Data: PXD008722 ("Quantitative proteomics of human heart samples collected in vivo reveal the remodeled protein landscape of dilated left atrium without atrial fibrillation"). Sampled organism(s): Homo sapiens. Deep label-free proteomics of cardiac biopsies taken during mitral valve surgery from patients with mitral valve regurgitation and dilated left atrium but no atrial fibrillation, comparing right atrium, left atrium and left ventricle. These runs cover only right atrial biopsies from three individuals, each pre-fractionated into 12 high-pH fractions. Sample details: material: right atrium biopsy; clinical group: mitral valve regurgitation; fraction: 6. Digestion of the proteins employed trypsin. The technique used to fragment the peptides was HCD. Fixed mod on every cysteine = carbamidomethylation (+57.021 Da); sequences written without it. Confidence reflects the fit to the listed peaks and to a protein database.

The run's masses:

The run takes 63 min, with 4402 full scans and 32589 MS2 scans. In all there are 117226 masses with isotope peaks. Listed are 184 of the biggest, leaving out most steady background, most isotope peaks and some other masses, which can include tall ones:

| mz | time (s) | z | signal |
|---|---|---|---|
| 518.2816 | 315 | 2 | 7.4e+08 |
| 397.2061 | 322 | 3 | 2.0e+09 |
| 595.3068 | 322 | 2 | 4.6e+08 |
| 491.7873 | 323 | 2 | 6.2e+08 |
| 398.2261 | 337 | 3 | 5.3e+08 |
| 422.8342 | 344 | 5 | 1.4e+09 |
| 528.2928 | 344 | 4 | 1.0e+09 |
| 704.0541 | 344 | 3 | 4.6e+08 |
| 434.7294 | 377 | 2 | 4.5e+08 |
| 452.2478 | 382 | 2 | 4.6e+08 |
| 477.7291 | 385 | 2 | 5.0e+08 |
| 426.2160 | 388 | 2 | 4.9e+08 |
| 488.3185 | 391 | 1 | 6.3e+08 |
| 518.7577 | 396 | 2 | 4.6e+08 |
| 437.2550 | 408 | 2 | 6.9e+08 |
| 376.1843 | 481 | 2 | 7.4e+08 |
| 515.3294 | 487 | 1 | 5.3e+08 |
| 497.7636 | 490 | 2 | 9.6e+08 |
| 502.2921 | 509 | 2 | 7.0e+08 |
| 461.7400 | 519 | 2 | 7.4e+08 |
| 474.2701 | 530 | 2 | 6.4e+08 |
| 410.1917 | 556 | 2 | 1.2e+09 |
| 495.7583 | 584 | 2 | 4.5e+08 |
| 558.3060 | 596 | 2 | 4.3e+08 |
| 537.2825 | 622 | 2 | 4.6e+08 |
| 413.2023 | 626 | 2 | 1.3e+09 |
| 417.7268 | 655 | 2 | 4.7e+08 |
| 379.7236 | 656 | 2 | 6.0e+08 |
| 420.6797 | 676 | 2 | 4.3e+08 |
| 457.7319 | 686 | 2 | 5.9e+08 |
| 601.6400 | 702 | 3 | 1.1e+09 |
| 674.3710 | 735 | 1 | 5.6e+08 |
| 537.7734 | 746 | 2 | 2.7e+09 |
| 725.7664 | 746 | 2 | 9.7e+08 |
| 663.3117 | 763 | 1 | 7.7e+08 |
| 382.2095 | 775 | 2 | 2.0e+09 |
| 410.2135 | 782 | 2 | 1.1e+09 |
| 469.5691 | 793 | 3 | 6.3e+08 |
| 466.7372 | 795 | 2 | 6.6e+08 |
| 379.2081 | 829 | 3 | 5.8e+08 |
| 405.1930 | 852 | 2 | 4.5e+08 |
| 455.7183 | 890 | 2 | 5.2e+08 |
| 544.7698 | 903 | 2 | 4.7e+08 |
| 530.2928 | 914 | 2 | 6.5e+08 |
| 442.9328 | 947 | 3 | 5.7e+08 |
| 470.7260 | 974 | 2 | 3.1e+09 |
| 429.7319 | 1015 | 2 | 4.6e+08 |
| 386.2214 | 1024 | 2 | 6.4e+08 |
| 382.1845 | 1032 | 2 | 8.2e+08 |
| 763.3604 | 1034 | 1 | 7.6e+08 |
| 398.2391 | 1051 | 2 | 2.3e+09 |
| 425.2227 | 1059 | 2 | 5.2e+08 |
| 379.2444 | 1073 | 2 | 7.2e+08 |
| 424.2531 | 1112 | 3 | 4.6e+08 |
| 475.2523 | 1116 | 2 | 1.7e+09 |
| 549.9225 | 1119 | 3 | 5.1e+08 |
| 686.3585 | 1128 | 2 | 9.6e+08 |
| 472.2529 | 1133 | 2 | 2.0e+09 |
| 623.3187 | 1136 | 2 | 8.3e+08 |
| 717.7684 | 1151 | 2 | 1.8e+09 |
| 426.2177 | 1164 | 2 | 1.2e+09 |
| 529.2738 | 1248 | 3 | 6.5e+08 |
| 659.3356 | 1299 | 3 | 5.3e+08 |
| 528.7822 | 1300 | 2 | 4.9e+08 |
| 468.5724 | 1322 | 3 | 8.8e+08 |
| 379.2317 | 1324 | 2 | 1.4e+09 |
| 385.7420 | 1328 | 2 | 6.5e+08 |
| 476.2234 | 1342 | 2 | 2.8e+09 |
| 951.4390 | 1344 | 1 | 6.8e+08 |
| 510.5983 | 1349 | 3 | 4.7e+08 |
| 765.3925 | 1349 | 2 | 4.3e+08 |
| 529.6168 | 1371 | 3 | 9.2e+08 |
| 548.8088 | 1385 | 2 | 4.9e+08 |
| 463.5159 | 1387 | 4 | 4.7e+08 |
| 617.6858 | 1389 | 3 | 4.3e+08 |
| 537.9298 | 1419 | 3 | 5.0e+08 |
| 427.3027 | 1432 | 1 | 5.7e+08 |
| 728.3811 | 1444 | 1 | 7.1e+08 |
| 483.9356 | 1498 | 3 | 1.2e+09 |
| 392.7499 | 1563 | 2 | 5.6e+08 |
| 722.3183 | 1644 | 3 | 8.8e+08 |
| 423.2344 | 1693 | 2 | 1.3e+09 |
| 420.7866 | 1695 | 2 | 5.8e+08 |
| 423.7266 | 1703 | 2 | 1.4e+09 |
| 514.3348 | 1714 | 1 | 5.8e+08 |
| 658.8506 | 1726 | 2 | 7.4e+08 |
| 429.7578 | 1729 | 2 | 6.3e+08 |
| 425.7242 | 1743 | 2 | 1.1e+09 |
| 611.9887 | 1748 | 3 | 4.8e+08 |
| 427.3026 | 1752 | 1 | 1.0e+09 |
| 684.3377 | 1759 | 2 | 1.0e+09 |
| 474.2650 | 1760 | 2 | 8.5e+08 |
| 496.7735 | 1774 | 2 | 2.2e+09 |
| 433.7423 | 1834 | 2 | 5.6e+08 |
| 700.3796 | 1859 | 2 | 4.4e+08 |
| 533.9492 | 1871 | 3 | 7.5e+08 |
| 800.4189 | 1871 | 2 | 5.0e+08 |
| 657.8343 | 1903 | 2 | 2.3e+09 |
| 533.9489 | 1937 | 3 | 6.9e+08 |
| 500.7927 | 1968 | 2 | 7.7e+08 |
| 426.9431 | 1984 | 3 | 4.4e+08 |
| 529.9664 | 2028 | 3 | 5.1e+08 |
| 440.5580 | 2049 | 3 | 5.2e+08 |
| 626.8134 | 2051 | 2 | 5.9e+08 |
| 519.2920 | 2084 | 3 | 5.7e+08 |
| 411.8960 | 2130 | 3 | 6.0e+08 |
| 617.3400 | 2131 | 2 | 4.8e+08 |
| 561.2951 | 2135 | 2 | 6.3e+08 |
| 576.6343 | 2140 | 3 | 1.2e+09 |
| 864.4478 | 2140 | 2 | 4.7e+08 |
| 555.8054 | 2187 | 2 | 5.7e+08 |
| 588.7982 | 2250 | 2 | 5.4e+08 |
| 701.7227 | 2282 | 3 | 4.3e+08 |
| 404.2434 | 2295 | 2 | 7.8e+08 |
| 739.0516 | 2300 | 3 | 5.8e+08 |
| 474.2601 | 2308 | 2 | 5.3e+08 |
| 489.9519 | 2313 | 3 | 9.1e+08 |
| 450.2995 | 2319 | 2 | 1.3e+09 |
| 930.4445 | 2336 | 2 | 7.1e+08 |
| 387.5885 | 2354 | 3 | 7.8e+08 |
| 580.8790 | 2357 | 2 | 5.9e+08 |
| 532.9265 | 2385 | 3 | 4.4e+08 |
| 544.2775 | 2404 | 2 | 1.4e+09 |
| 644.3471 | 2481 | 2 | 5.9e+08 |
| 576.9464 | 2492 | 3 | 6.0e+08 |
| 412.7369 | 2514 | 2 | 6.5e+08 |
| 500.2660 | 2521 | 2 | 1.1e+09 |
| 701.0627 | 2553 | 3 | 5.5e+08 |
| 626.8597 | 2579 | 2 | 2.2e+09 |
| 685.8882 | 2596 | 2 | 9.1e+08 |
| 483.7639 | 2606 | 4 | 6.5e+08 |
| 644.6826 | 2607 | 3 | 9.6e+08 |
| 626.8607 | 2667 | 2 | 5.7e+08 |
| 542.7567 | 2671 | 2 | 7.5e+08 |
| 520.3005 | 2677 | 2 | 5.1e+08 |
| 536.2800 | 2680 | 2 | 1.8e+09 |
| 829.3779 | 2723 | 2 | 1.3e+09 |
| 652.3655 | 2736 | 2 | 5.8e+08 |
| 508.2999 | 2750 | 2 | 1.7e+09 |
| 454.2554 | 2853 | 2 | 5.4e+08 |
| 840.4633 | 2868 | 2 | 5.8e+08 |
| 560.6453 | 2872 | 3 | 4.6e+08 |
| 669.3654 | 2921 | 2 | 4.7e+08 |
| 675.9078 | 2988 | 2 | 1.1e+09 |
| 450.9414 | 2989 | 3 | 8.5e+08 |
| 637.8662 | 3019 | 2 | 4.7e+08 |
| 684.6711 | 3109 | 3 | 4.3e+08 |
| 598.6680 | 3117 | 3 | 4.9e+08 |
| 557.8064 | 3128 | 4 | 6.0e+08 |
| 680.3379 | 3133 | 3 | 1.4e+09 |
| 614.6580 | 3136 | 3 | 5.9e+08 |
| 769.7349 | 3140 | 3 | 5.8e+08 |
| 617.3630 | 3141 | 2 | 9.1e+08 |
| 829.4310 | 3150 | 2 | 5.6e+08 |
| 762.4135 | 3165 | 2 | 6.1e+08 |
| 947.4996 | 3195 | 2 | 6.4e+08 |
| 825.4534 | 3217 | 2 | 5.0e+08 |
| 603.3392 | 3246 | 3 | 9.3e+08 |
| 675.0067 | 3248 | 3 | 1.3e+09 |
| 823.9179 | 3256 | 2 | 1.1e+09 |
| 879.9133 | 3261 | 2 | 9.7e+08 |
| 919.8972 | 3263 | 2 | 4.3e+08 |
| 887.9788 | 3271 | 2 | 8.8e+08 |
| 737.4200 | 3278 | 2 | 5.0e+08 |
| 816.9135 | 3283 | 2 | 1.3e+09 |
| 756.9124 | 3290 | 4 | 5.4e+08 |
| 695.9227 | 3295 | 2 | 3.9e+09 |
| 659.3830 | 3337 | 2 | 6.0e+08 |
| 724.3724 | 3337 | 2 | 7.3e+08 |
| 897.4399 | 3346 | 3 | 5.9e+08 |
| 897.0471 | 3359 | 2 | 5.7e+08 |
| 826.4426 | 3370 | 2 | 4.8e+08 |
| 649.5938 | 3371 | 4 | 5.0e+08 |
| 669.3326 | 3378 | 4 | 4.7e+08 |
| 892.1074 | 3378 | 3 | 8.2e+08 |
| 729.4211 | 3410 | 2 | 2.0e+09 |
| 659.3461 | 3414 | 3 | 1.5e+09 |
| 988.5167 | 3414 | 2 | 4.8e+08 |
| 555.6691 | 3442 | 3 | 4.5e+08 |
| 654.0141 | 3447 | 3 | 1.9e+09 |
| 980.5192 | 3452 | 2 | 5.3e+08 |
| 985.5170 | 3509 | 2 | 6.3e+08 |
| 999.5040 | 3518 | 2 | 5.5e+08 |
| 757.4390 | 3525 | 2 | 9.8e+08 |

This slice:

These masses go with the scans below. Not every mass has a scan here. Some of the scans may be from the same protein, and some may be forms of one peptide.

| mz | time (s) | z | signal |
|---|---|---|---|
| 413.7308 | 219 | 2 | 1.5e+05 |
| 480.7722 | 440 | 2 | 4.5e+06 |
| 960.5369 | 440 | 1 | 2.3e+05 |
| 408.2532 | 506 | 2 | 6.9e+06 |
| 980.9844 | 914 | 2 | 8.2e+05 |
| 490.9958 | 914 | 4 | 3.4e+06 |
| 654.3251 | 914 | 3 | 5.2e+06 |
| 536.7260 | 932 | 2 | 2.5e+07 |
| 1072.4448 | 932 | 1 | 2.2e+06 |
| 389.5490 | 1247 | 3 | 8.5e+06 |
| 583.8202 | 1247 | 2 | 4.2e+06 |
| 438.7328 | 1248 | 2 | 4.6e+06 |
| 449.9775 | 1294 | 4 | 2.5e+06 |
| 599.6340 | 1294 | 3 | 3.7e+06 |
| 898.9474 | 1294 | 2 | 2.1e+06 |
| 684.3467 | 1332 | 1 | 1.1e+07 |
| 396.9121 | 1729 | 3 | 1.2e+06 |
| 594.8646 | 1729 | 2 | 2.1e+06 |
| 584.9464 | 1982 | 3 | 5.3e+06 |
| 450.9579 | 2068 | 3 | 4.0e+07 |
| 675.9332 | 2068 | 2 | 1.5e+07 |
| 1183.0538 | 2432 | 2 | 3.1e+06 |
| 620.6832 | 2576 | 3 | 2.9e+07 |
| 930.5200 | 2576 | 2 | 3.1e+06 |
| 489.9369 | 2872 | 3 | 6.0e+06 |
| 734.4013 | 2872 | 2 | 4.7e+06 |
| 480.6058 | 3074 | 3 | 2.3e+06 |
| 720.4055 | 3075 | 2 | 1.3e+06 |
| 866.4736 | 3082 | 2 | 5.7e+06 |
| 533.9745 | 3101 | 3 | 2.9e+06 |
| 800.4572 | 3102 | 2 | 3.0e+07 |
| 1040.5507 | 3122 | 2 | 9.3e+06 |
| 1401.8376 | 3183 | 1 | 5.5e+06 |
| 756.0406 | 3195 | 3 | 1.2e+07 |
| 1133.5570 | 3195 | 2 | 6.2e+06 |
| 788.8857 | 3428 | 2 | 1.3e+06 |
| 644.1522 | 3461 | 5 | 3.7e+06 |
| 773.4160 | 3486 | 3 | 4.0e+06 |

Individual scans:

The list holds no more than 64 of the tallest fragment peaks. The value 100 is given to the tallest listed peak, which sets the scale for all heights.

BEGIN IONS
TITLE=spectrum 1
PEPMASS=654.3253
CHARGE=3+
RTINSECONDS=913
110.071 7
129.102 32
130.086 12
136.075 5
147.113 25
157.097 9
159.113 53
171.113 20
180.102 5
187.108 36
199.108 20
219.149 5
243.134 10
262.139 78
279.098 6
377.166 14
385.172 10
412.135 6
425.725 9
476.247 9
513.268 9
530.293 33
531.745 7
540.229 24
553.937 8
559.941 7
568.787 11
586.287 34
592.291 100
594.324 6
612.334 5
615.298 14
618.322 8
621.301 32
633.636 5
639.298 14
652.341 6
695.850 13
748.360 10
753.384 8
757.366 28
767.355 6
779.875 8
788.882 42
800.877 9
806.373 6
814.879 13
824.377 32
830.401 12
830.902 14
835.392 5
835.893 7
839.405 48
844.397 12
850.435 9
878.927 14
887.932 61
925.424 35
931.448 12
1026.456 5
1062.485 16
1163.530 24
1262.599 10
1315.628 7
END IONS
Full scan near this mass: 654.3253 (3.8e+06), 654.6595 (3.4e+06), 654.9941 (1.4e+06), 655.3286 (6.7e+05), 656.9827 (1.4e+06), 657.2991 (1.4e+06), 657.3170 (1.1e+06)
Top candidate: VSPTGEKVTHTGQVYDDK [99%]
Peak labels: 592.291 y16+++, 262.139 y2+, 887.932 y16++, 159.113 a2+, 839.405 y15++, 788.882 y14++, 187.108 b2+, 925.424 y8+, 824.377 y7+, 129.102 y1-H2O+, 621.301 y17+++, 147.113 y1+, 1163.530 y10+, 540.229 y4+, 199.108 int. PT, 171.113 int. PT-CO, 1062.485 y9+, 377.166 y3+, 830.902 y15-H2O++ 13C, 878.927 y16-H2O++, 639.298 y5+, 695.850 y12++, 130.086 y1-NH3+, 931.448 y17++, 830.401 y15-H2O++, 1262.599 y11+, 385.172 int. PTGE, 513.268 int. PTGEK, 779.875 y14-H2O++, 531.745 y9++, 559.941 y15+++, 110.071 immonium H, 806.373 y7-H2O+, 767.355 y6+, 279.098 int. YD, 136.075 immonium Y, 612.334 int. PTGEKV

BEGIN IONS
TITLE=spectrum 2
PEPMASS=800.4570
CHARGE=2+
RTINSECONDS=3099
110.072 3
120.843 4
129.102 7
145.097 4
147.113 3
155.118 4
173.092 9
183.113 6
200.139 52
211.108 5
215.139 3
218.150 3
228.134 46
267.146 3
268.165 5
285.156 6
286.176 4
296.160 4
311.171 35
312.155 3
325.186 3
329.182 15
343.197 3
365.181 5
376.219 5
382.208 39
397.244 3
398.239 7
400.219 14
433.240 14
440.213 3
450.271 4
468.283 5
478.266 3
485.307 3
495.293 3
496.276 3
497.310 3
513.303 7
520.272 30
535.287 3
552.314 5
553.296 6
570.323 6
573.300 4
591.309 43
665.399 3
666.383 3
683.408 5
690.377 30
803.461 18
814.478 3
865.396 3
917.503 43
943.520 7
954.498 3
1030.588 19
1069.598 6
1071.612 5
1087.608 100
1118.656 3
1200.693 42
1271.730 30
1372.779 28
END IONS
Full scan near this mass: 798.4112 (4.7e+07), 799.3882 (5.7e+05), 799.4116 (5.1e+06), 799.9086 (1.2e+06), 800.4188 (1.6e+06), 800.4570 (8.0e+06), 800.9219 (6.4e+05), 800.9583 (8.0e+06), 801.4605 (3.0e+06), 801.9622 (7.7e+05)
Top candidate: NLTALGLNLVASGGTAK [99%]
Peak labels: 1087.608 y12+, 200.139 a2+, 228.134 b2+, 591.309 y7+, 917.503 y10+, 1200.693 y13+, 382.208 b4-H2O+, 311.171 b3-H2O+, 1271.730 y14+, 520.272 y6+, 690.377 y8+, 1372.779 y15+, 1030.588 y11+, 803.461 y9+, 329.182 b3+, 400.219 b4+, 433.240 y5+, 173.092 int. TA, 129.102 y1-H2O+, 398.239 int. LGLN, 513.303 b5+, 553.296 b6-NH3+, 570.323 b6+, 1069.598 y12-H2O+, 285.156 int. GLN, 268.165 int. LTA-H2O, 211.108 b2-NH3+, 552.314 b6-H2O+, 376.219 y4+, 683.408 b7+, 145.097 int. TA-CO, 286.176 int. LTA, 573.300 y7-H2O+, 147.113 y1+, 485.307 a5+, 665.399 b7-H2O+, 218.150 y2+, 496.276 b5-NH3+, 312.155 b3-NH3+, 215.139 int. LT, 666.383 b7-NH3+, 495.293 b5-H2O+, 343.197 int. TALG

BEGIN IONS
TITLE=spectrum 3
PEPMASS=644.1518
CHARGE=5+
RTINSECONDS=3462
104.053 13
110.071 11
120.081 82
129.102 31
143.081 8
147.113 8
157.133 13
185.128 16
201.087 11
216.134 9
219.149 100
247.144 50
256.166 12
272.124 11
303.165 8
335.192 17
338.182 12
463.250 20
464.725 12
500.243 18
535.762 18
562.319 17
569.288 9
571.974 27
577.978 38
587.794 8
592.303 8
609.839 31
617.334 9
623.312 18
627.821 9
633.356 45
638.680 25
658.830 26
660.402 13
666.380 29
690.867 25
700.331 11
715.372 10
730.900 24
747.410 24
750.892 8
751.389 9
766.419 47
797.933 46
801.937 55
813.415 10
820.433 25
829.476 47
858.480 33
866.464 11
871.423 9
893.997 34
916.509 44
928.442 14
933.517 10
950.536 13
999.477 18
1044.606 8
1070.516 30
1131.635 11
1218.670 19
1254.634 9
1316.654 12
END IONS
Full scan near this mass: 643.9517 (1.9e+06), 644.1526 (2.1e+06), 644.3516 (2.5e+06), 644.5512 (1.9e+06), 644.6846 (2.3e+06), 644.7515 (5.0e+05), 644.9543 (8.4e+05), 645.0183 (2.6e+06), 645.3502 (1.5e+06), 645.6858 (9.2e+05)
Top candidate: VFPDKEVMLDAALALAAEISSKSPVAVQSTK isolated at M+1 [99%]
Peak labels: 219.149 a2+, 120.081 immonium F, 801.937 y16++, 247.144 b2+, 829.476 y8+, 766.419 y15++, 633.356 y6+, 916.509 y9+, 893.997 y18++, 858.480 y17++, 609.839 y12++, 129.102 y1-H2O+, 666.380 y13++, 658.830 b12++, 730.900 y14++, 463.250 y4+, 1218.670 y12+, 623.312 b11++, 335.192 y3+, 562.319 y5+, 185.128 int. AL, 157.133 int. AL-CO, 104.053 immonium M, 950.536 y19++, 1316.654 b12+, 256.166 int. AAL, 1131.635 y11+, 700.331 int. PDKEVM, 201.087 int. AE, 272.124 int. AAE, 715.372 b13++, 216.134 int. SK, 751.389 b14++ 13C, 569.288 int. PDKEV, 147.113 y1+, 587.794 b10++, 1044.606 y10+, 143.081 int. AA, 303.165 int. SSK, 750.892 b14++

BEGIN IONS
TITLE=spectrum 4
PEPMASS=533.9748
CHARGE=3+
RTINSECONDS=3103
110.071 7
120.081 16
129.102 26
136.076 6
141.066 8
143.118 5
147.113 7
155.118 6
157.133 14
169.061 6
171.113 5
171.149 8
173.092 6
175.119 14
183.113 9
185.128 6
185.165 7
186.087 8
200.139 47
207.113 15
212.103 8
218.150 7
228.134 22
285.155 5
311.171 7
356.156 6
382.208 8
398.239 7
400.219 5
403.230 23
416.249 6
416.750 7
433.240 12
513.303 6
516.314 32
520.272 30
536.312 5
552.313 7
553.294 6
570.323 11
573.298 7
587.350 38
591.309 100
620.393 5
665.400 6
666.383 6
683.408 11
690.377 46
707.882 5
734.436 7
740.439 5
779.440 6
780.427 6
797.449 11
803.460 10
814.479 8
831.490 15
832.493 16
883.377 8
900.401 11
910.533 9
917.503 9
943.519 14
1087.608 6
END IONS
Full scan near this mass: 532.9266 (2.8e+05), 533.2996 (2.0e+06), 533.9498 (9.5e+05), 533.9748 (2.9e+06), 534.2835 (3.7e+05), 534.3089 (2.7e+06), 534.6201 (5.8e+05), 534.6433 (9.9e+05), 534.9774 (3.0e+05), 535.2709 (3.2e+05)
Same neutral mass as scan 2, in a different charge state and at about the same time. Recurring here: that scan's y2+, y5+, y6+, y7+, y8+, y9+, y10+ and y12+.
Top candidate: NLTALGLNLVASGGTAK [99%]
Peak labels: 591.309 y7+, 200.139 a2+, 690.377 y8+, 520.272 y6+, 129.102 y1-H2O+, 228.134 b2+, 157.133 int. AL-CO, 433.240 y5+, 797.449 b8+, 570.323 b6+, 683.408 b7+, 803.460 y9+, 917.503 y10+, 910.533 b9+, 382.208 b4-H2O+, 147.113 y1+, 734.436 y16-H2O++, 218.150 y2+, 573.298 y7-H2O+, 552.313 b6-H2O+, 311.171 b3-H2O+, 398.239 int. LGLN, 779.440 b8-H2O+, 173.092 int. TA, 553.294 b6-NH3+, 780.427 b8-NH3+, 513.303 b5+, 185.128 int. AL, 666.383 b7-NH3+, 665.400 b7-H2O+, 1087.608 y12+, 285.155 int. GLN, 171.113 int. LG, 143.118 int. LG-CO, 400.219 b4+

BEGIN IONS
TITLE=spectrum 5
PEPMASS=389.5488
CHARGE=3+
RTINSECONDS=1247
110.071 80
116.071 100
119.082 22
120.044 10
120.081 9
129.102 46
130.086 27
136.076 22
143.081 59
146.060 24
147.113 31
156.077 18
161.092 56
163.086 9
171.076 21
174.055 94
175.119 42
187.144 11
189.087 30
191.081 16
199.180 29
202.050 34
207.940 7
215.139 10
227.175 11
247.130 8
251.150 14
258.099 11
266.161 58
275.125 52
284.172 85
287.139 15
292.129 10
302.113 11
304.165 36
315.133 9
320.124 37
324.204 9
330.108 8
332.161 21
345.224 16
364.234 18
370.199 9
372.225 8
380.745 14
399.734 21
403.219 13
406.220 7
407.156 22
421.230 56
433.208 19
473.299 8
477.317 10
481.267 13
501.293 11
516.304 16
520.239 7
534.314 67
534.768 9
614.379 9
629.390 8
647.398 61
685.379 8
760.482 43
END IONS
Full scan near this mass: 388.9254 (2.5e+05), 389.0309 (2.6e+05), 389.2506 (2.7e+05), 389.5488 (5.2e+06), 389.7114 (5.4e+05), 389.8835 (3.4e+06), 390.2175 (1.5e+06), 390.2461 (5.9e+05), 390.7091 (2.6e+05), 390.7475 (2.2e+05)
Top candidate: STW[Dioxidation]LILHHK [90%]
Peak labels: 284.172 y2+, 110.071 immonium H, 534.314 y4+, 647.398 y5+, 266.161 y2-H2O+, 161.092 a2+, 421.230 y3+, 129.102 y1-H2O+, 760.482 y6+, 147.113 y1+, 189.087 b2+, 130.086 y1-NH3+, 407.156 b3+, 171.076 b2-H2O+, 433.208 int. TW[Dioxidation]L, 364.234 int. ILH, 516.304 y4-H2O+, 380.745 y6++, 481.267 y7-NH3++, 403.219 y3-H2O+, 501.293 int. ILHH, 477.317 int. LILH, 324.204 y5++, 520.239 b4+

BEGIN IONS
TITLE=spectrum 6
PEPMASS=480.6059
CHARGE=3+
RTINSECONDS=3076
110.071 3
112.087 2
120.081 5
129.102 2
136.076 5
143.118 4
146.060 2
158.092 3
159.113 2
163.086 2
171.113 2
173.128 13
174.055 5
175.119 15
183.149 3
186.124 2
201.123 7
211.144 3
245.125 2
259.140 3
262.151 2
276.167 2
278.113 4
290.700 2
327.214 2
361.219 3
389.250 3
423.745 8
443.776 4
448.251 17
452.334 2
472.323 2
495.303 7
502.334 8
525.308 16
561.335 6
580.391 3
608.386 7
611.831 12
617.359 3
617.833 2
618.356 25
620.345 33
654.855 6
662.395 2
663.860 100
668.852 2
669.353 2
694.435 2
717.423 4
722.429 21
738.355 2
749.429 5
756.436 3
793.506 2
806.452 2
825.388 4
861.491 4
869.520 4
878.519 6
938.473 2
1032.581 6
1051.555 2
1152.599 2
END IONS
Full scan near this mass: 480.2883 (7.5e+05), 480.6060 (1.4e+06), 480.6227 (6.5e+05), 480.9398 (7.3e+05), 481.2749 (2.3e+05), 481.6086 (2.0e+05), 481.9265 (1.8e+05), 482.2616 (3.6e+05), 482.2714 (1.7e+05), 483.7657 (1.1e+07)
Top candidate: ISW[Trp->Kynurenin]YLRDIITR [90%]
Peak labels: 663.860 y10++, 620.345 y9++, 525.308 y8++, 175.119 y1+, 173.128 a2+, 611.831 y9-NH3++, 502.334 y4+, 201.123 b2+, 654.855 y10-H2O++, 1032.581 y8-NH3+, 136.076 immonium Y, 278.113 int. SW[Trp->Kynurenin], 869.520 y7-NH3+, 443.776 y7++, 756.436 y6-NH3+, 158.092 y1-NH3+, 617.359 y5+, 389.250 y3+, 259.140 y2-NH3+, 938.473 b7+, 276.167 y2+, 112.087 immonium R-NH3, 186.124 y3-H2O++, 1051.555 b8+

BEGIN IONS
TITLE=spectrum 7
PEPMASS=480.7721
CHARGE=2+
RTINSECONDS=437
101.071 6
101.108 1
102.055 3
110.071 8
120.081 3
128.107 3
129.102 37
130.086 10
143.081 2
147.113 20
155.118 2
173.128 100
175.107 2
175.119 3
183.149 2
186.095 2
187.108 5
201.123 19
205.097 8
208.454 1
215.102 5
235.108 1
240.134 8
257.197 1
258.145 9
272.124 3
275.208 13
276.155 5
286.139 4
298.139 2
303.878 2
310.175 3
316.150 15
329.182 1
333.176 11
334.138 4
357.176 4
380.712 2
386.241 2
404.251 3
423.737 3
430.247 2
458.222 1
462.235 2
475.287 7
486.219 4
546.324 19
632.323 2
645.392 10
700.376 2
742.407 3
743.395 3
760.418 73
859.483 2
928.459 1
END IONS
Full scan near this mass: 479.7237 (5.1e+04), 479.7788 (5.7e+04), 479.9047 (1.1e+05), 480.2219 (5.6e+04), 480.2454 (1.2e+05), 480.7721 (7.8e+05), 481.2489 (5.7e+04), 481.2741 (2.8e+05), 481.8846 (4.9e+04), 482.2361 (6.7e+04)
Top candidate: TVDVAAEKK [99%]
Peak labels: 173.128 a2+, 760.418 y7+, 129.102 y1-H2O+, 147.113 y1+, 546.324 y5+, 201.123 b2+, 316.150 b3+, 275.208 y2+, 130.086 y1-NH3+, 645.392 y6+, 258.145 int. EK, 240.134 int. EK-H2O, 475.287 y4+, 215.102 int. VD, 187.108 int. VD-CO, 286.139 int. DVA, 357.176 int. DVAA, 404.251 y3+, 102.055 immonium E, 272.124 int. AAE, 743.395 y7-NH3+, 742.407 y7-H2O+, 430.247 y8++, 859.483 y8+, 380.712 y7++, 143.081 int. AA, 298.139 b3-H2O+, 386.241 y3-H2O+, 257.197 y2-H2O+, 101.108 immonium K, 329.182 int. AEK

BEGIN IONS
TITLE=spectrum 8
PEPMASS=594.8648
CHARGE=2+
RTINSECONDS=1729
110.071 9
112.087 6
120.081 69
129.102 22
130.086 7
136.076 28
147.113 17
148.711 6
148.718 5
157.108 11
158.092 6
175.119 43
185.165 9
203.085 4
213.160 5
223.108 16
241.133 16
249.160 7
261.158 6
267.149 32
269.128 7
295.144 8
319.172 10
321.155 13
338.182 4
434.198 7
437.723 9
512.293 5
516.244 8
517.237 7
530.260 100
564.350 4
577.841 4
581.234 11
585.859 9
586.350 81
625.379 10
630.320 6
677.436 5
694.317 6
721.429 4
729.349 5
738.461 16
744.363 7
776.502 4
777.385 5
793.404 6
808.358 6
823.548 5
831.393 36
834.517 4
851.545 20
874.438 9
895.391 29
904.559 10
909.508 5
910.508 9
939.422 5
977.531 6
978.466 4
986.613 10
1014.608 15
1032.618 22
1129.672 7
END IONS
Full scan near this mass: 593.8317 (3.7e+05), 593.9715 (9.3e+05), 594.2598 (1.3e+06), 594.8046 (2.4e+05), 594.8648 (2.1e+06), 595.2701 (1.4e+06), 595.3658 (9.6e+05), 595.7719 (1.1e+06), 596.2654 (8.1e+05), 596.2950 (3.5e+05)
Top candidate: RQQVLLLYR [99%]
Peak labels: 586.350 p-NH3++, 175.119 y1+, 136.076 immonium Y, 1032.618 y8+, 851.545 b7+, 738.461 b6+, 1014.608 b8+, 321.155 y2-NH3+, 157.108 y1-H2O+, 986.613 a8+, 904.559 y7+, 625.379 b5+, 585.859 p-H2O++, 112.087 immonium R-NH3, 158.092 y1-NH3+, 823.548 a7+, 512.293 b4+, 677.436 y5+, 338.182 y2+, 834.517 b7-NH3+, 721.429 b6-NH3+, 776.502 y6+, 564.350 y4+

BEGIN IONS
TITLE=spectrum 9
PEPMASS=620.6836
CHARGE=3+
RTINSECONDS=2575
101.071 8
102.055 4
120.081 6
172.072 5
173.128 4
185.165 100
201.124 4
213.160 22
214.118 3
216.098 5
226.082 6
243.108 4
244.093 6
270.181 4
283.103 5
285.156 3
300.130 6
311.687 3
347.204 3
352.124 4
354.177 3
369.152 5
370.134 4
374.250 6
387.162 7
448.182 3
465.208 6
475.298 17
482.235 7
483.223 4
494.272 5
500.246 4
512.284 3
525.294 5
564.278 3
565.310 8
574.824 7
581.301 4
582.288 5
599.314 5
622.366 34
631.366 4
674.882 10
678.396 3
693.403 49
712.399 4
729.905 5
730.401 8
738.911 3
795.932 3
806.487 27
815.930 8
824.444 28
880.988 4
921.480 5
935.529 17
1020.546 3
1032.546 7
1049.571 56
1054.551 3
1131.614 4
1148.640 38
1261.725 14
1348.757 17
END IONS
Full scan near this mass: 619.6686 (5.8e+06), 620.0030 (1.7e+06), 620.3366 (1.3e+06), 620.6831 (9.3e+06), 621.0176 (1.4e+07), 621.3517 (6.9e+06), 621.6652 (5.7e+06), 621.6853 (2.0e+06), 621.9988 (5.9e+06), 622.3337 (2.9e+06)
Top candidate: VIGNQSLVNELAFTARK [99%]
Peak labels: 185.165 a2+, 1049.571 y9+, 693.403 y6+, 1148.640 y10+, 622.366 y5+, 824.444 y15++, 806.487 y7+, 213.160 b2+, 475.298 y4+, 1348.757 y12+, 935.529 y8+, 1261.725 y11+, 674.882 y12++, 815.930 y15-NH3++, 730.401 y13-NH3++, 101.071 immonium Q, 574.824 y10++, 1032.546 y9-NH3+, 387.162 int. GNQS, 244.093 int. NE, 226.082 int. NE-H2O, 300.130 int. GNQ, 374.250 y3+, 120.081 immonium F, 582.288 b6-NH3+, 172.072 int. GN, 494.272 b5-H2O+, 216.098 int. QS, 599.314 b6+, 525.294 y9++, 729.905 y13-H2O++, 102.055 immonium E, 631.366 y11++, 243.108 int. NQ, 270.181 b3+, 581.301 b6-H2O+, 1131.614 y10-NH3+, 712.399 b7+, 173.128 int. SL-CO, 201.124 int. SL, 880.988 y16++, 214.118 int. VN, 347.204 y6++, 738.911 y13++, 311.687 y5++, 512.284 b5+, 795.932 y14++, 285.156 int. IGN, 1054.551 b10+

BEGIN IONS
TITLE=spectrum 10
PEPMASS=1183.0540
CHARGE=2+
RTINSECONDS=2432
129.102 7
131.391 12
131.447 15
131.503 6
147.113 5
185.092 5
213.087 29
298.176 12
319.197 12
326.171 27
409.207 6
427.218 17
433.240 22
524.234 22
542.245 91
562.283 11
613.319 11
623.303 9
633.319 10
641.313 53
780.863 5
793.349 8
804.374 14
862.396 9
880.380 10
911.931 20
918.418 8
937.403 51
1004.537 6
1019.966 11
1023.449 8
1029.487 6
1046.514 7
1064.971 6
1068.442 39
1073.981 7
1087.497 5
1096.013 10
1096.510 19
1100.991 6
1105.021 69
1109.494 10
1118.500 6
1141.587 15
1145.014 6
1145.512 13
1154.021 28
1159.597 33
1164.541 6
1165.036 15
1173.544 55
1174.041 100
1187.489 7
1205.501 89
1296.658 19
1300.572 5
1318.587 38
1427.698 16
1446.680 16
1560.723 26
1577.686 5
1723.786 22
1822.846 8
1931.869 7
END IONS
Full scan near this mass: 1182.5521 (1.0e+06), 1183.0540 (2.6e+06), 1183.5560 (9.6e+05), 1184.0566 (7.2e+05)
Top candidate: none found

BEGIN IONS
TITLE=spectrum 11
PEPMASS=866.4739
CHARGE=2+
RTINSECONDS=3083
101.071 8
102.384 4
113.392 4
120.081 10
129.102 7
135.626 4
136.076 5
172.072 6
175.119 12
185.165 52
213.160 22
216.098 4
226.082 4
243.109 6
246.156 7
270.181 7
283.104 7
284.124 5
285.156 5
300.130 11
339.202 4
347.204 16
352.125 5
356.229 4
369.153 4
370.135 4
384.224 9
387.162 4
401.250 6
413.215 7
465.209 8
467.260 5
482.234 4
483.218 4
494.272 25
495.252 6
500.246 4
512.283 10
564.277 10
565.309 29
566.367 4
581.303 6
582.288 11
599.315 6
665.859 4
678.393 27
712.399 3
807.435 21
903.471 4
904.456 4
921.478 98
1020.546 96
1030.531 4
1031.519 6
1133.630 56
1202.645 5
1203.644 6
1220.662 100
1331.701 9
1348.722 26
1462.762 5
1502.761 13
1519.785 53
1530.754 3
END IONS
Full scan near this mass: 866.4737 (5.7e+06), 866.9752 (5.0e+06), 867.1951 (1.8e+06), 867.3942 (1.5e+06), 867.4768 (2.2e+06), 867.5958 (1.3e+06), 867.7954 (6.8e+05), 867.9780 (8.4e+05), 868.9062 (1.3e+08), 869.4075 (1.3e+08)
Against scan 9, this peptide measures about 128.10 Da lighter. The peaks in common include scan 9's b2+, b3+, b5+, b6+ and b7+. Shifted by that mass: scan 9's y3+ to 246.156 (y2+ here), y4+ to 347.204 (y3+ here), y5+ to 494.272 (y4+ here), y6+ to 565.309 (y5+ here), y7+ to 678.393 (y6+ here).
Top candidate: VIGNQSLVNELAFTAR [99%]
Peak labels: 1220.662 y11+, 921.478 y8+, 1020.546 y9+, 1133.630 y10+, 1519.785 y14+, 185.165 a2+, 565.309 y5+, 678.393 y6+, 1348.722 y12+, 494.272 y4+, 213.160 b2+, 807.435 y7+, 347.204 y3+, 1502.761 y14-NH3+, 175.119 y1+, 300.130 int. GNQ, 582.288 b6-NH3+, 120.081 immonium F, 512.283 b5+, 384.224 b4+, 1331.701 y12-NH3+, 101.071 immonium Q, 413.215 int. IGNQ, 246.156 y2+, 270.181 b3+, 1203.644 y11-NH3+, 599.315 b6+, 172.072 int. GN, 243.109 int. NQ, 495.252 b5-NH3+, 581.303 b6-H2O+, 285.156 int. IGN, 1462.762 y13+, 1202.645 y11-H2O+, 904.456 y8-NH3+, 665.859 y12-H2O++, 387.162 int. GNQS, 216.098 int. QS, 903.471 y8-H2O+, 356.229 a4+, 712.399 b7+

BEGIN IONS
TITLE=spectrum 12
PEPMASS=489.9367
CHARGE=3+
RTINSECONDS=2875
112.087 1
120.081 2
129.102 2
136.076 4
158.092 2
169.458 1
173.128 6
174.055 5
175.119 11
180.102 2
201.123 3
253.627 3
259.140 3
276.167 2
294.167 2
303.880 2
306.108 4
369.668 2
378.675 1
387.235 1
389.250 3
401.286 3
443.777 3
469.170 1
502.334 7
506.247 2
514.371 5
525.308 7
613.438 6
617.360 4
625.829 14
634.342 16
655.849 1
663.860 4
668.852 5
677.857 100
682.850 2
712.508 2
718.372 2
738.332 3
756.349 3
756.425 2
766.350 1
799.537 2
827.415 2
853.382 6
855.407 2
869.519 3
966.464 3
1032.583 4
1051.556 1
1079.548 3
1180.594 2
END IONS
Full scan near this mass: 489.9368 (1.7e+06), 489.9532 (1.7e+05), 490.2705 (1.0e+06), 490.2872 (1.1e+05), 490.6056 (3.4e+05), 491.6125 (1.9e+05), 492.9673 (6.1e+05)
Against scan 6, this peptide measures about 27.99 Da heavier. Shared peaks include that scan's b2+, y1+, y2+, y3+, y4+, y5+, y7++ and y8++. Moved by the same mass, divided by the ion's charge: that scan's b7+ to 966.464, b8+ to 1079.548, y9++ to 634.342, y10++ to 677.857.
Top candidate: ISW[Dioxidation]YLRDIITR [90%]
Peak labels: 677.857 y10++, 634.342 y9++, 625.829 y9-NH3++, 175.119 y1+, 502.334 y4+, 525.308 y8++, 173.128 a2+, 668.852 y10-H2O++, 617.360 y5+, 306.108 int. SW[Dioxidation], 1032.583 y8-NH3+, 136.076 immonium Y, 443.777 y7++, 869.519 y7-NH3+, 201.123 b2+, 259.140 y2-NH3+, 1079.548 b8+, 966.464 b7+, 389.250 y3+, 276.167 y2+, 158.092 y1-NH3+, 387.235 y6++, 469.170 int. SW[Dioxidation]Y, 1051.556 a8+, 112.087 immonium R-NH3

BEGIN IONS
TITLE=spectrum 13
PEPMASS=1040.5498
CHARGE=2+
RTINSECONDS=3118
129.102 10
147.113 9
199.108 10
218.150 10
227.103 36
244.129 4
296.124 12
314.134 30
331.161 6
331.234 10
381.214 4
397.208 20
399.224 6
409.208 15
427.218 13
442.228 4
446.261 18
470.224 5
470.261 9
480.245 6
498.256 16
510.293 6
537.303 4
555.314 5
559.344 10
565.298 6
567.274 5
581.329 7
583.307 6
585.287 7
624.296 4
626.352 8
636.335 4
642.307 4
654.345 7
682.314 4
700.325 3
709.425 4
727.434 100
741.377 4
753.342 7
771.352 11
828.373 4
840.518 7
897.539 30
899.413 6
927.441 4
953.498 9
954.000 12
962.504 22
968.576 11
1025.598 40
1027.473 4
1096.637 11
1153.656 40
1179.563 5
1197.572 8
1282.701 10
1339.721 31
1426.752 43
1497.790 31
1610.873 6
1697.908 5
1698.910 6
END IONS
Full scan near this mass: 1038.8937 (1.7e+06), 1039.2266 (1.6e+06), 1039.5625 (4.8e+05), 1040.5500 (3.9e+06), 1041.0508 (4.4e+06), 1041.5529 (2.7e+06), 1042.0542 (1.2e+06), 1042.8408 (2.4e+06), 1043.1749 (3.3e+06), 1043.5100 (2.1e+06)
Top candidate: GVPESLASGEGAGAGLPALDLAK [99%]
Peak labels: 727.434 y7+, 1426.752 y16+, 1153.656 y13+, 1025.598 y11+, 227.103 int. PE, 1497.790 y17+, 1339.721 y15+, 314.134 int. PES, 897.539 y9+, 962.504 y21++, 397.208 int. PALD, 446.261 y4+, 498.256 int. PESLA, 427.218 int. PESL, 296.124 int. PES-H2O, 954.000 y21-H2O++ 13C, 1096.637 y12+, 968.576 y10+, 1282.701 y14+, 129.102 a2+, 559.344 y5+, 331.234 y3+, 218.150 y2+, 199.108 int. PE-CO, 953.498 y21-H2O++, 147.113 y1+, 626.352 a7+, 840.518 y8+, 654.345 b7+, 585.287 int. PESLAS, 581.329 int. PALDLA, 1610.873 y18+, 510.293 int. PALDL, 583.307 b6+, 565.298 b6-H2O+, 1698.910 y19+ 13C, 470.224 b5+, 555.314 a6+, 1697.908 y19+, 636.335 b7-H2O+, 927.441 b10+, 709.425 y7-H2O+, 741.377 b8+, 442.228 a5+

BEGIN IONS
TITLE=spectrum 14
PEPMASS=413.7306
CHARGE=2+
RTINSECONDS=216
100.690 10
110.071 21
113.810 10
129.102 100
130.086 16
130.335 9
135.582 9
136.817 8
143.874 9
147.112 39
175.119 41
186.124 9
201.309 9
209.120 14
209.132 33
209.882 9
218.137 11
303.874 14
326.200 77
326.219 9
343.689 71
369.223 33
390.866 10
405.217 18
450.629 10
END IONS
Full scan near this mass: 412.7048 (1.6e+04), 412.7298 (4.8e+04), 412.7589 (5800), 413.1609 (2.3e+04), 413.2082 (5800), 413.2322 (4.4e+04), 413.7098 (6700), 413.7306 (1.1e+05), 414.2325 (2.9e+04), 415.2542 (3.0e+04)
Top candidate: no peptide assigned

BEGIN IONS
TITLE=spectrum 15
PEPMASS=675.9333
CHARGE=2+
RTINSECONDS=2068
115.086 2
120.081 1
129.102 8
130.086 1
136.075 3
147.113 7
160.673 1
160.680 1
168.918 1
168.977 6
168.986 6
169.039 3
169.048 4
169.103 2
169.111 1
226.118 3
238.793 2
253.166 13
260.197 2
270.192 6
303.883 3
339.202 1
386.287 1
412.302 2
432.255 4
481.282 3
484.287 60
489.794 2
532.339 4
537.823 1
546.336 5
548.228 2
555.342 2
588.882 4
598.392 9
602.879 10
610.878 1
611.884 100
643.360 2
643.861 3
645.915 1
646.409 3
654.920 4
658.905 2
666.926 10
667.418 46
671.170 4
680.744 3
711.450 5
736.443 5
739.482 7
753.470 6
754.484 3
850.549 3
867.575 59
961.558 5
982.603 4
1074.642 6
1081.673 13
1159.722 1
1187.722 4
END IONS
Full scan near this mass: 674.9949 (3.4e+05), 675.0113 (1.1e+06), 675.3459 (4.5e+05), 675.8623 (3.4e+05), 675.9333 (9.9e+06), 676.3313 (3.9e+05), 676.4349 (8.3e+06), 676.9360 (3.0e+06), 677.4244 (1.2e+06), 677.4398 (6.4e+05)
Top candidate: LRVDIRPQLLK [99%]
Peak labels: 484.287 b4+, 867.575 y7+, 667.418 p-NH3++, 1081.673 y9+, 253.166 b2-NH3+, 666.926 p-H2O++, 602.879 b10++, 598.392 y5+, 129.102 y1-H2O+, 147.113 y1+, 270.192 b2+, 1074.642 b9-NH3+, 753.470 b6+, 961.558 b8-NH3+, 736.443 b6-NH3+, 546.336 b9++, 532.339 y9-H2O++, 982.603 y8+, 1187.722 b10-NH3+, 226.118 int. PQ, 850.549 y7-NH3+, 481.282 b8-NH3++, 260.197 y2+, 489.794 b8++, 339.202 int. PQL, 130.086 y1-NH3+, 610.878 y10-NH3++, 537.823 b9-NH3++

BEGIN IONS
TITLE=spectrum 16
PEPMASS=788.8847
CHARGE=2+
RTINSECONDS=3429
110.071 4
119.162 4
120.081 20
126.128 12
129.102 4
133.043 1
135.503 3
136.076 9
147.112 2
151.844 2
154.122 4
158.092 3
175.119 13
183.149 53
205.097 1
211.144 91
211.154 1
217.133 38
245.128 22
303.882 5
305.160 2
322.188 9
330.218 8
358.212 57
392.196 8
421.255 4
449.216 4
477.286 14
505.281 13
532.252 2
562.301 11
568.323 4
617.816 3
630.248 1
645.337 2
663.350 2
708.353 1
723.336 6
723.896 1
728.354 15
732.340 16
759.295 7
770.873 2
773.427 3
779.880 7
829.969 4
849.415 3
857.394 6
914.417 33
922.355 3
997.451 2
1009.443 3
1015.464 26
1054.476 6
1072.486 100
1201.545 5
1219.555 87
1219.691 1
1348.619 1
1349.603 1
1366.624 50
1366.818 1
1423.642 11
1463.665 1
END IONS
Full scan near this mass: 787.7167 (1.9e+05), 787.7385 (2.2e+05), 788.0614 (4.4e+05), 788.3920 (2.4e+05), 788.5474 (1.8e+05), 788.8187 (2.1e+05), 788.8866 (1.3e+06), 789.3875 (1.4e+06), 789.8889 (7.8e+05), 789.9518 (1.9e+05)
Top candidate: unidentified

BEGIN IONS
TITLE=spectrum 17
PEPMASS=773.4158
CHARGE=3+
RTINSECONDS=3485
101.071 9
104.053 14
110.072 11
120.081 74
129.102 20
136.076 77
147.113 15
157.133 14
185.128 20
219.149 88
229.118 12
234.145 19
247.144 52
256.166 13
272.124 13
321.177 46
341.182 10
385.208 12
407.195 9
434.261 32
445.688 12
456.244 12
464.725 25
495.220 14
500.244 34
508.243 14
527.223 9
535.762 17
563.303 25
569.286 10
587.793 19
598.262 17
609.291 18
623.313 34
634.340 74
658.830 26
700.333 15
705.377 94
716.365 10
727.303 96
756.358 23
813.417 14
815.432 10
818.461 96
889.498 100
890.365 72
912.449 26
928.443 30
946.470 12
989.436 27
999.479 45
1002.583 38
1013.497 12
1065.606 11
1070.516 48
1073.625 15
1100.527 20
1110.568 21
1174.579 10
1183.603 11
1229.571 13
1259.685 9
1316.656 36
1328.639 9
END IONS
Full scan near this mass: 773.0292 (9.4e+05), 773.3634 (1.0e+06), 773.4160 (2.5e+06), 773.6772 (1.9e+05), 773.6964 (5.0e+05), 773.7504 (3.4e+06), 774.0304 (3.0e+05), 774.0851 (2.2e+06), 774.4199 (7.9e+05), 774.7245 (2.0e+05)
Top candidate: VFPDKEVMLDAALALAAEISSK [99%]
Peak labels: 889.498 y9+, 818.461 y8+, 705.377 y7+, 219.149 a2+, 120.081 immonium F, 634.340 y6+, 247.144 b2+, 321.177 y3+, 1002.583 y10+, 1316.656 b12+, 623.313 b11++, 434.261 y4+, 658.830 b12++, 563.303 y5+, 129.102 y1-H2O+, 185.128 int. AL, 234.145 y2+, 587.793 b10++, 700.333 int. PDKEVM, 1073.625 y11+, 147.113 y1+, 104.053 immonium M, 157.133 int. AL-CO, 256.166 int. AAL, 272.124 int. AAE, 385.208 int. LAAE, 946.470 b8+, 229.118 int. EV, 341.182 int. PDK, 815.432 b7+, 716.365 b6+, 1174.579 b10+, 1259.685 y13+

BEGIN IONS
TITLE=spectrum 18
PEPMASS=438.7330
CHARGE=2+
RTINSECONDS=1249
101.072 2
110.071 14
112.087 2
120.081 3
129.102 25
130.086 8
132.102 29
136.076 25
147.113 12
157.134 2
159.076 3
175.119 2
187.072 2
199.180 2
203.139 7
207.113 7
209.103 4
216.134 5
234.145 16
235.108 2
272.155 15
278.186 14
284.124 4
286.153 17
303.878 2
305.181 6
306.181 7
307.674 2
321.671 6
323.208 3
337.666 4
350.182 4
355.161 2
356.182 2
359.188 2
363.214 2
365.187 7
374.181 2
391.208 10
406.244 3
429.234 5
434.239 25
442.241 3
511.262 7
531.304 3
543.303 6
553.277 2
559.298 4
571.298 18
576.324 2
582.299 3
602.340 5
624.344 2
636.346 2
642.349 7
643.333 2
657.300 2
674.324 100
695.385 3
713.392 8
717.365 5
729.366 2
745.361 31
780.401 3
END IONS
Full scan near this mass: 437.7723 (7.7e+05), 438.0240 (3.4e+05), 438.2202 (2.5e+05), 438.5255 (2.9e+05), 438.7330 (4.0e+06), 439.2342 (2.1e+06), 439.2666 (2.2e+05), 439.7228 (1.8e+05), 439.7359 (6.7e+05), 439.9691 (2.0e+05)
Top candidate: YARPADAL [99%]
Peak labels: 674.324 b6+, 745.361 b7+, 132.102 y1+, 136.076 immonium Y, 391.208 b3+, 713.392 y7+, 203.139 y2+, 207.113 a2+, 717.365 a7+, 337.666 b6++, 559.298 b5+, 284.124 int. PAD, 531.304 a5+, 695.385 y7-H2O+, 159.076 int. AD-CO, 235.108 b2+, 374.181 b3-NH3+, 624.344 y6-H2O+, 355.161 int. PADA, 187.072 int. AD, 363.214 a3+, 657.300 b6-NH3+, 112.087 immonium R-NH3

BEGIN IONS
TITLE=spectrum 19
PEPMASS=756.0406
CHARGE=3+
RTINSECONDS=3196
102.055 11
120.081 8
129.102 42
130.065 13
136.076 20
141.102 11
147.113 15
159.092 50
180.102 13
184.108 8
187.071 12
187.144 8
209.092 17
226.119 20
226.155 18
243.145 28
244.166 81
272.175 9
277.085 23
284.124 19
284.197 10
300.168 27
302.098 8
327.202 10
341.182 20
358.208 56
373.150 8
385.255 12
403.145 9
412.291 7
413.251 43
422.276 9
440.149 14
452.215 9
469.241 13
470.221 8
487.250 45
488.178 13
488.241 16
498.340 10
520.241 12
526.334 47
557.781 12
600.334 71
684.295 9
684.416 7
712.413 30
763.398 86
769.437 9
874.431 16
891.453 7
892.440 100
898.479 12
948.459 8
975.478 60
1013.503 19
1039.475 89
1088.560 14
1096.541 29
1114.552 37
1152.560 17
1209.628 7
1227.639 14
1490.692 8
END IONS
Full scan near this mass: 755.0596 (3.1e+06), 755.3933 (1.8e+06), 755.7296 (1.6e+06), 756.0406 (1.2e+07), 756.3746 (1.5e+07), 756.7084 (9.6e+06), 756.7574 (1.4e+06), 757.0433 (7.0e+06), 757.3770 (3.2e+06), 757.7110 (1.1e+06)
Top candidate: NKGIIWGEDTLM[Oxidation]EYLENPK [99%]
Peak labels: 892.440 y7+, 1039.475 y8+, 763.398 y6+, 244.166 y2+, 600.334 y5+, 975.478 y8-CH4SO+, 358.208 y3+, 159.092 immonium W, 526.334 b5+, 487.250 y4+, 413.251 b4+, 129.102 y1-H2O+, 1114.552 b10+, 712.413 b6+, 1096.541 b10-H2O+, 243.145 b2+, 300.168 b3+, 277.085 int. M[Oxidation]E, 136.076 immonium Y, 226.119 b2-NH3+, 341.182 y3-NH3+, 1013.503 b9+, 226.155 y2-H2O+, 1152.560 y9+, 874.431 y7-H2O+, 488.241 y8-CH4SO++, 147.113 y1+, 1088.560 y9-CH4SO+, 440.149 int. M[Oxidation]EY, 1227.639 b11+, 488.178 int. WGED, 469.241 y4-H2O+, 385.255 a4+, 187.071 int. GE, 898.479 b8+, 520.241 y8++, 557.781 b10++, 102.055 immonium E, 284.197 int. GII, 498.340 a5+, 769.437 b7+, 403.145 int. GEDT, 302.098 int. GED, 470.221 y4-NH3+, 373.150 int. WGE, 1490.692 y13-CH4SO+, 412.291 int. KGII, 684.416 a6+, 1209.628 b11-H2O+

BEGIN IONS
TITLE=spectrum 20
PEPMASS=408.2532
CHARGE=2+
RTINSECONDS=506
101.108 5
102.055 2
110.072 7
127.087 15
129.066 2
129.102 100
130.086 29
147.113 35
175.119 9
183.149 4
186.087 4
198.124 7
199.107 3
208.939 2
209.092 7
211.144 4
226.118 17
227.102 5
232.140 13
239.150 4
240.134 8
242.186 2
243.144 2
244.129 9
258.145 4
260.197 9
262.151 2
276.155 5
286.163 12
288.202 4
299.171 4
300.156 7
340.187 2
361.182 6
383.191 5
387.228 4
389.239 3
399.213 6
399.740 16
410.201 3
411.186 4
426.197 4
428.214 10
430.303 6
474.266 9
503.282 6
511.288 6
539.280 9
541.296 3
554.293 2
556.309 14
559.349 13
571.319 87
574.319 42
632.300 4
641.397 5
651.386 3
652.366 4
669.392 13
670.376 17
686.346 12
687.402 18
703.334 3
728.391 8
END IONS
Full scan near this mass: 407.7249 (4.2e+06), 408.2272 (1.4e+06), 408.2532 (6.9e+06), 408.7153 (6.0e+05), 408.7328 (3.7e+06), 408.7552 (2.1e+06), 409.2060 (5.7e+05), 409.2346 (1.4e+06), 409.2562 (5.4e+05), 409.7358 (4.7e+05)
Top candidate: KQEGLLK [99%]
Peak labels: 129.102 y1-H2O+, 147.113 y1+, 130.086 y1-NH3+, 687.402 y6+, 670.376 y6-NH3+, 399.740 p-NH3++, 556.309 b5+, 559.349 y5+, 669.392 b6+, 428.214 int. QEGL, 260.197 y2+, 539.280 b5-NH3+, 240.134 b2-NH3+, 300.156 int. EGL, 430.303 y4+, 101.108 a1+, 641.397 a6+, 426.197 b4-NH3+, 652.366 b6-NH3+, 239.150 b2-H2O+, 651.386 b6-H2O+, 102.055 immonium E, 242.186 y2-H2O+
Likely also present: KDPLEGR (2+, m/z 407.72): 175.119 y1+, 232.140 y2+, 244.129 b2+, 361.182 y3+, 474.266 y4+, 571.319 y5+, 686.346 y6+

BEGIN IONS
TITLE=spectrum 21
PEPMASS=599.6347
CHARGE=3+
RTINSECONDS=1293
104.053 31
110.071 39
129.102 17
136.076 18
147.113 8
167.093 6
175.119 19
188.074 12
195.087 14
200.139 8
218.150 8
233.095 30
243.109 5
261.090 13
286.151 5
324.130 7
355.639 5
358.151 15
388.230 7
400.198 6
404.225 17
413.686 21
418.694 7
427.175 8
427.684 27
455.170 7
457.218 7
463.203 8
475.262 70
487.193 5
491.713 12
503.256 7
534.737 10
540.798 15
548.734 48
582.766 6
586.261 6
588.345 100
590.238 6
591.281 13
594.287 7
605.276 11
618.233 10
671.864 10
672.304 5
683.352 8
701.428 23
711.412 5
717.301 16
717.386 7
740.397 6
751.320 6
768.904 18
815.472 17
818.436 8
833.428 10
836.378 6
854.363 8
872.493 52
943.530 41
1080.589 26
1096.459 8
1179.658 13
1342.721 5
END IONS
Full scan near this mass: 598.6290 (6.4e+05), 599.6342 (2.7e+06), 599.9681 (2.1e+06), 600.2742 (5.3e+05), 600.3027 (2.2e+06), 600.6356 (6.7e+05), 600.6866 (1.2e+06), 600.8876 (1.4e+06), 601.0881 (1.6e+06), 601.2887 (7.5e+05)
Top candidate: MEGHYVHAGNIIATQR [99%]
Peak labels: 588.345 y5+, 475.262 y4+, 872.493 y8+, 548.734 b10++, 943.530 y9+, 110.071 immonium H, 104.053 immonium M, 233.095 a2+, 427.684 b7++, 1080.589 y10+, 701.428 y6+, 175.119 y1+, 136.076 immonium Y, 768.904 y14++, 815.472 y7+, 404.225 y3+, 717.301 b6+, 358.151 int. GHY, 540.798 y10++, 195.087 int. GH, 261.090 b2+, 1179.658 y11+, 491.713 b9++, 605.276 b11++, 671.864 y12++, 618.233 b5+, 833.428 y15++, 463.203 b8++, 854.363 b7+, 1096.459 b10+, 427.175 a4+, 457.218 int. GHYV, 455.170 b4+, 324.130 int. EGH, 590.238 a5+, 400.198 int. HYV, 167.093 int. GH-CO, 740.397 y13++, 487.193 int. EGHY, 243.109 int. AGN, 286.151 y2-NH3+, 1342.721 y12+

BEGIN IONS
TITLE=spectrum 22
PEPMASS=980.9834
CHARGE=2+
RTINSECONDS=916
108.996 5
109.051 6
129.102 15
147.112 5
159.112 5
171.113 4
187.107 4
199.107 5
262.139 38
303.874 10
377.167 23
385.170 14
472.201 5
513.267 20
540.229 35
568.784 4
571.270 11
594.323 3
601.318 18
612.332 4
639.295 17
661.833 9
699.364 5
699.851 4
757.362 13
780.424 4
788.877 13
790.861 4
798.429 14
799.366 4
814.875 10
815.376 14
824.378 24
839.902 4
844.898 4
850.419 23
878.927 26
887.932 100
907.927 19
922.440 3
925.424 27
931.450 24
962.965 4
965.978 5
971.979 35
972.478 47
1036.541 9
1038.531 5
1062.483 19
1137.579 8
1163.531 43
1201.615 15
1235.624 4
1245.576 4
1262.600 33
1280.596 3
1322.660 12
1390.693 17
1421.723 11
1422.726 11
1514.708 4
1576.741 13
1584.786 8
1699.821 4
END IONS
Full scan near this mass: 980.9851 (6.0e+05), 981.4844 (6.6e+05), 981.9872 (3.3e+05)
Same neutral mass as scan 1, in a different charge state and at about the same time. The peaks in common include that scan's y7+, y8+, y9+, y10+, y11+, y14++, y16++ and y17++.
Top candidate: VSPTGEKVTHTGQVYDDK [99%]
Peak labels: 887.932 y16++, 972.478 p-NH3++, 1163.531 y10+, 262.139 y2+, 540.229 y4+, 971.979 p-H2O++, 1262.600 y11+, 925.424 y8+, 878.927 y16-H2O++, 931.450 y17++, 824.378 y7+, 377.167 y3+, 850.419 b16++, 513.267 int. PTGEK, 1062.483 y9+, 907.927 b17++, 639.295 y5+, 1390.693 y12+, 129.102 y1-H2O+, 798.429 b8+, 385.170 int. PTGE, 788.877 y14++, 1576.741 y14+, 1322.660 b13+, 1422.726 b14+ 13C, 571.270 b6+, 1421.723 b14+, 1036.541 b10+, 661.833 b13++, 1137.579 b11+, 1584.786 b15+, 199.107 int. PT, 159.112 a2+, 699.364 b7+, 147.112 y1+, 612.332 int. PTGEKV, 187.107 b2+, 780.424 b8-H2O+, 171.113 int. PT-CO, 1699.821 b16+, 1245.576 y11-NH3+, 922.440 y17-H2O++

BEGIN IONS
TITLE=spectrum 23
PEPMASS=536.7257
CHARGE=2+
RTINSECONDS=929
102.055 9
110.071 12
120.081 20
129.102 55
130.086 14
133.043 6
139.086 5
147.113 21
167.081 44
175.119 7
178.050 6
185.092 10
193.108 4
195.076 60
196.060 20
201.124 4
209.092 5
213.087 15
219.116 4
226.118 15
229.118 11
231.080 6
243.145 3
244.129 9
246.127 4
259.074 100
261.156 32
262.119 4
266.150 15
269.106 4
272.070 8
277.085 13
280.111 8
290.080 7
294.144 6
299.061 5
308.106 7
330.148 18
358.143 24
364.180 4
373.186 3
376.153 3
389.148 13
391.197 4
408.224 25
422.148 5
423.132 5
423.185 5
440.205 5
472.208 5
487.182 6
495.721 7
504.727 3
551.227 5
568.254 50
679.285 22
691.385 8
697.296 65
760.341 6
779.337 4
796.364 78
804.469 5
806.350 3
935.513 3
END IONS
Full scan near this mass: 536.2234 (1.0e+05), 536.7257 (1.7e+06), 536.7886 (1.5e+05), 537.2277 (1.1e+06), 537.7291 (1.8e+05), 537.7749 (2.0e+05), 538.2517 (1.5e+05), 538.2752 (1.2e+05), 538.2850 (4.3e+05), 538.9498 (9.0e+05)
Top candidate: EM[Oxidation]VECFNK [99%]
Peak labels: 259.074 b2-H2O+, 796.364 y6+, 697.296 y5+, 129.102 y1-H2O+, 568.254 y4+, 261.156 y2+, 408.224 y3+, 358.143 b3-H2O+, 679.285 y5-H2O+, 147.113 y1+, 120.081 immonium F, 213.087 b2-CH4SO+, 130.086 y1-NH3+, 277.085 b2+, 389.148 int. VEC, 229.118 int. VE, 244.129 y2-NH3+, 102.055 a1+, 272.070 int. EC-H2O, 280.111 int. CF-CO, 308.106 int. CF, 290.080 int. EC, 487.182 b4-H2O+, 133.043 immonium C(cam), 551.227 y4-NH3+, 440.205 y7-CH4SO++, 422.148 int. CFN, 472.208 y7++, 201.124 int. VE-CO, 779.337 y6-NH3+, 391.197 y3-NH3+, 262.119 int. FN, 376.153 b3+, 504.727 p-CH4SO++, 243.145 y2-H2O+

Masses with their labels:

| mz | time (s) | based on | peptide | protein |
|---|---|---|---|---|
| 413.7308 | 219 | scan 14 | unlabelled | - |
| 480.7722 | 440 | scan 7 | TVDVAAEKK | SARNP |
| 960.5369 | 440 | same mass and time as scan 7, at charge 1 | TVDVAAEKK | SARNP |
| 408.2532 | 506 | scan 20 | KQEGLLK | PDCD6IP |
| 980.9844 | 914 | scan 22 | VSPTGEKVTHTGQVYDDK | NDUFS6 |
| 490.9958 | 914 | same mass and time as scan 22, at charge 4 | VSPTGEKVTHTGQVYDDK | NDUFS6 |
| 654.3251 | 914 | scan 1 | VSPTGEKVTHTGQVYDDK | NDUFS6 |
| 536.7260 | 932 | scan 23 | EM[Oxidation]VECFNK | ECH1 |
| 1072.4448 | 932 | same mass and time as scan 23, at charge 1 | EM[Oxidation]VECFNK | ECH1 |
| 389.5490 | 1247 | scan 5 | STW[Dioxidation]LILHHK | CYB5A |
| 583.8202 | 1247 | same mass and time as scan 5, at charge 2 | STW[Dioxidation]LILHHK | CYB5A |
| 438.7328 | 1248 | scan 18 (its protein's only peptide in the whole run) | YARPADAL | PPP1R3G (rests on one peptide) |
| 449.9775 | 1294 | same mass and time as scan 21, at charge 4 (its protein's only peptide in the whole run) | MEGHYVHAGNIIATQR | MRPL27 (rests on one peptide) |
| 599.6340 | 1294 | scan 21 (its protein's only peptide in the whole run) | MEGHYVHAGNIIATQR | MRPL27 (rests on one peptide) |
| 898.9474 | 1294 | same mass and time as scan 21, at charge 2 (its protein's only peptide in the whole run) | MEGHYVHAGNIIATQR | MRPL27 (rests on one peptide) |
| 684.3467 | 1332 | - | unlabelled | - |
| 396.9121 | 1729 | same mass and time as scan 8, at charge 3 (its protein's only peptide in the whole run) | RQQVLLLYR | LYRM2 (rests on one peptide) |
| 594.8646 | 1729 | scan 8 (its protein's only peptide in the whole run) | RQQVLLLYR | LYRM2 (rests on one peptide) |
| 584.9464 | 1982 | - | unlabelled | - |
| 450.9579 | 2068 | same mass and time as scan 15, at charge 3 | LRVDIRPQLLK | HP1BP3 |
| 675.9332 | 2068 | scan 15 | LRVDIRPQLLK | HP1BP3 |
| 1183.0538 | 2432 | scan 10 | unlabelled | - |
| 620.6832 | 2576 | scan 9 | VIGNQSLVNELAFTARK | ECH1 |
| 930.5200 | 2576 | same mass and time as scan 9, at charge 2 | VIGNQSLVNELAFTARK | ECH1 |
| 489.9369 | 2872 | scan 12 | ISW[Dioxidation]YLRDIITR | ECH1 |
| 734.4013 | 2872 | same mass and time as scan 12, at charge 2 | ISW[Dioxidation]YLRDIITR | ECH1 |
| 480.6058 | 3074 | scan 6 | ISW[Trp->Kynurenin]YLRDIITR | ECH1 |
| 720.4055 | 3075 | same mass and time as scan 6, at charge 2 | ISW[Trp->Kynurenin]YLRDIITR | ECH1 |
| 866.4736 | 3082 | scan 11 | VIGNQSLVNELAFTAR | ECH1 |
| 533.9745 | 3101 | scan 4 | NLTALGLNLVASGGTAK | ATIC |
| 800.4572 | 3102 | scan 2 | NLTALGLNLVASGGTAK | ATIC |
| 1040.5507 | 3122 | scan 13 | GVPESLASGEGAGAGLPALDLAK | DDAH2 |
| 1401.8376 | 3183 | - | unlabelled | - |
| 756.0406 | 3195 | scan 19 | NKGIIWGEDTLM[Oxidation]EYLENPK | CYCS |
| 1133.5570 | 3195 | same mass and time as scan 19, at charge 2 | NKGIIWGEDTLM[Oxidation]EYLENPK | CYCS |
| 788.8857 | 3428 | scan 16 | unlabelled | - |
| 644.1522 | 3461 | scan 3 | VFPDKEVMLDAALALAAEISSKSPVAVQSTK isolated at M+1 | ECH1 |
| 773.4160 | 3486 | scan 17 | VFPDKEVMLDAALALAAEISSK | ECH1 |

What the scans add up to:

- Scans 3, 6, 9, 11, 12, 17 and 23: 6 peptides of Delta(3,5)-Delta(2,4)-dienoyl-CoA isomerase, mitochondrial (ECH1, Q13011). These scans cover residues 88-95, 138-148, 215-231 and 246-276 of its 328 residues.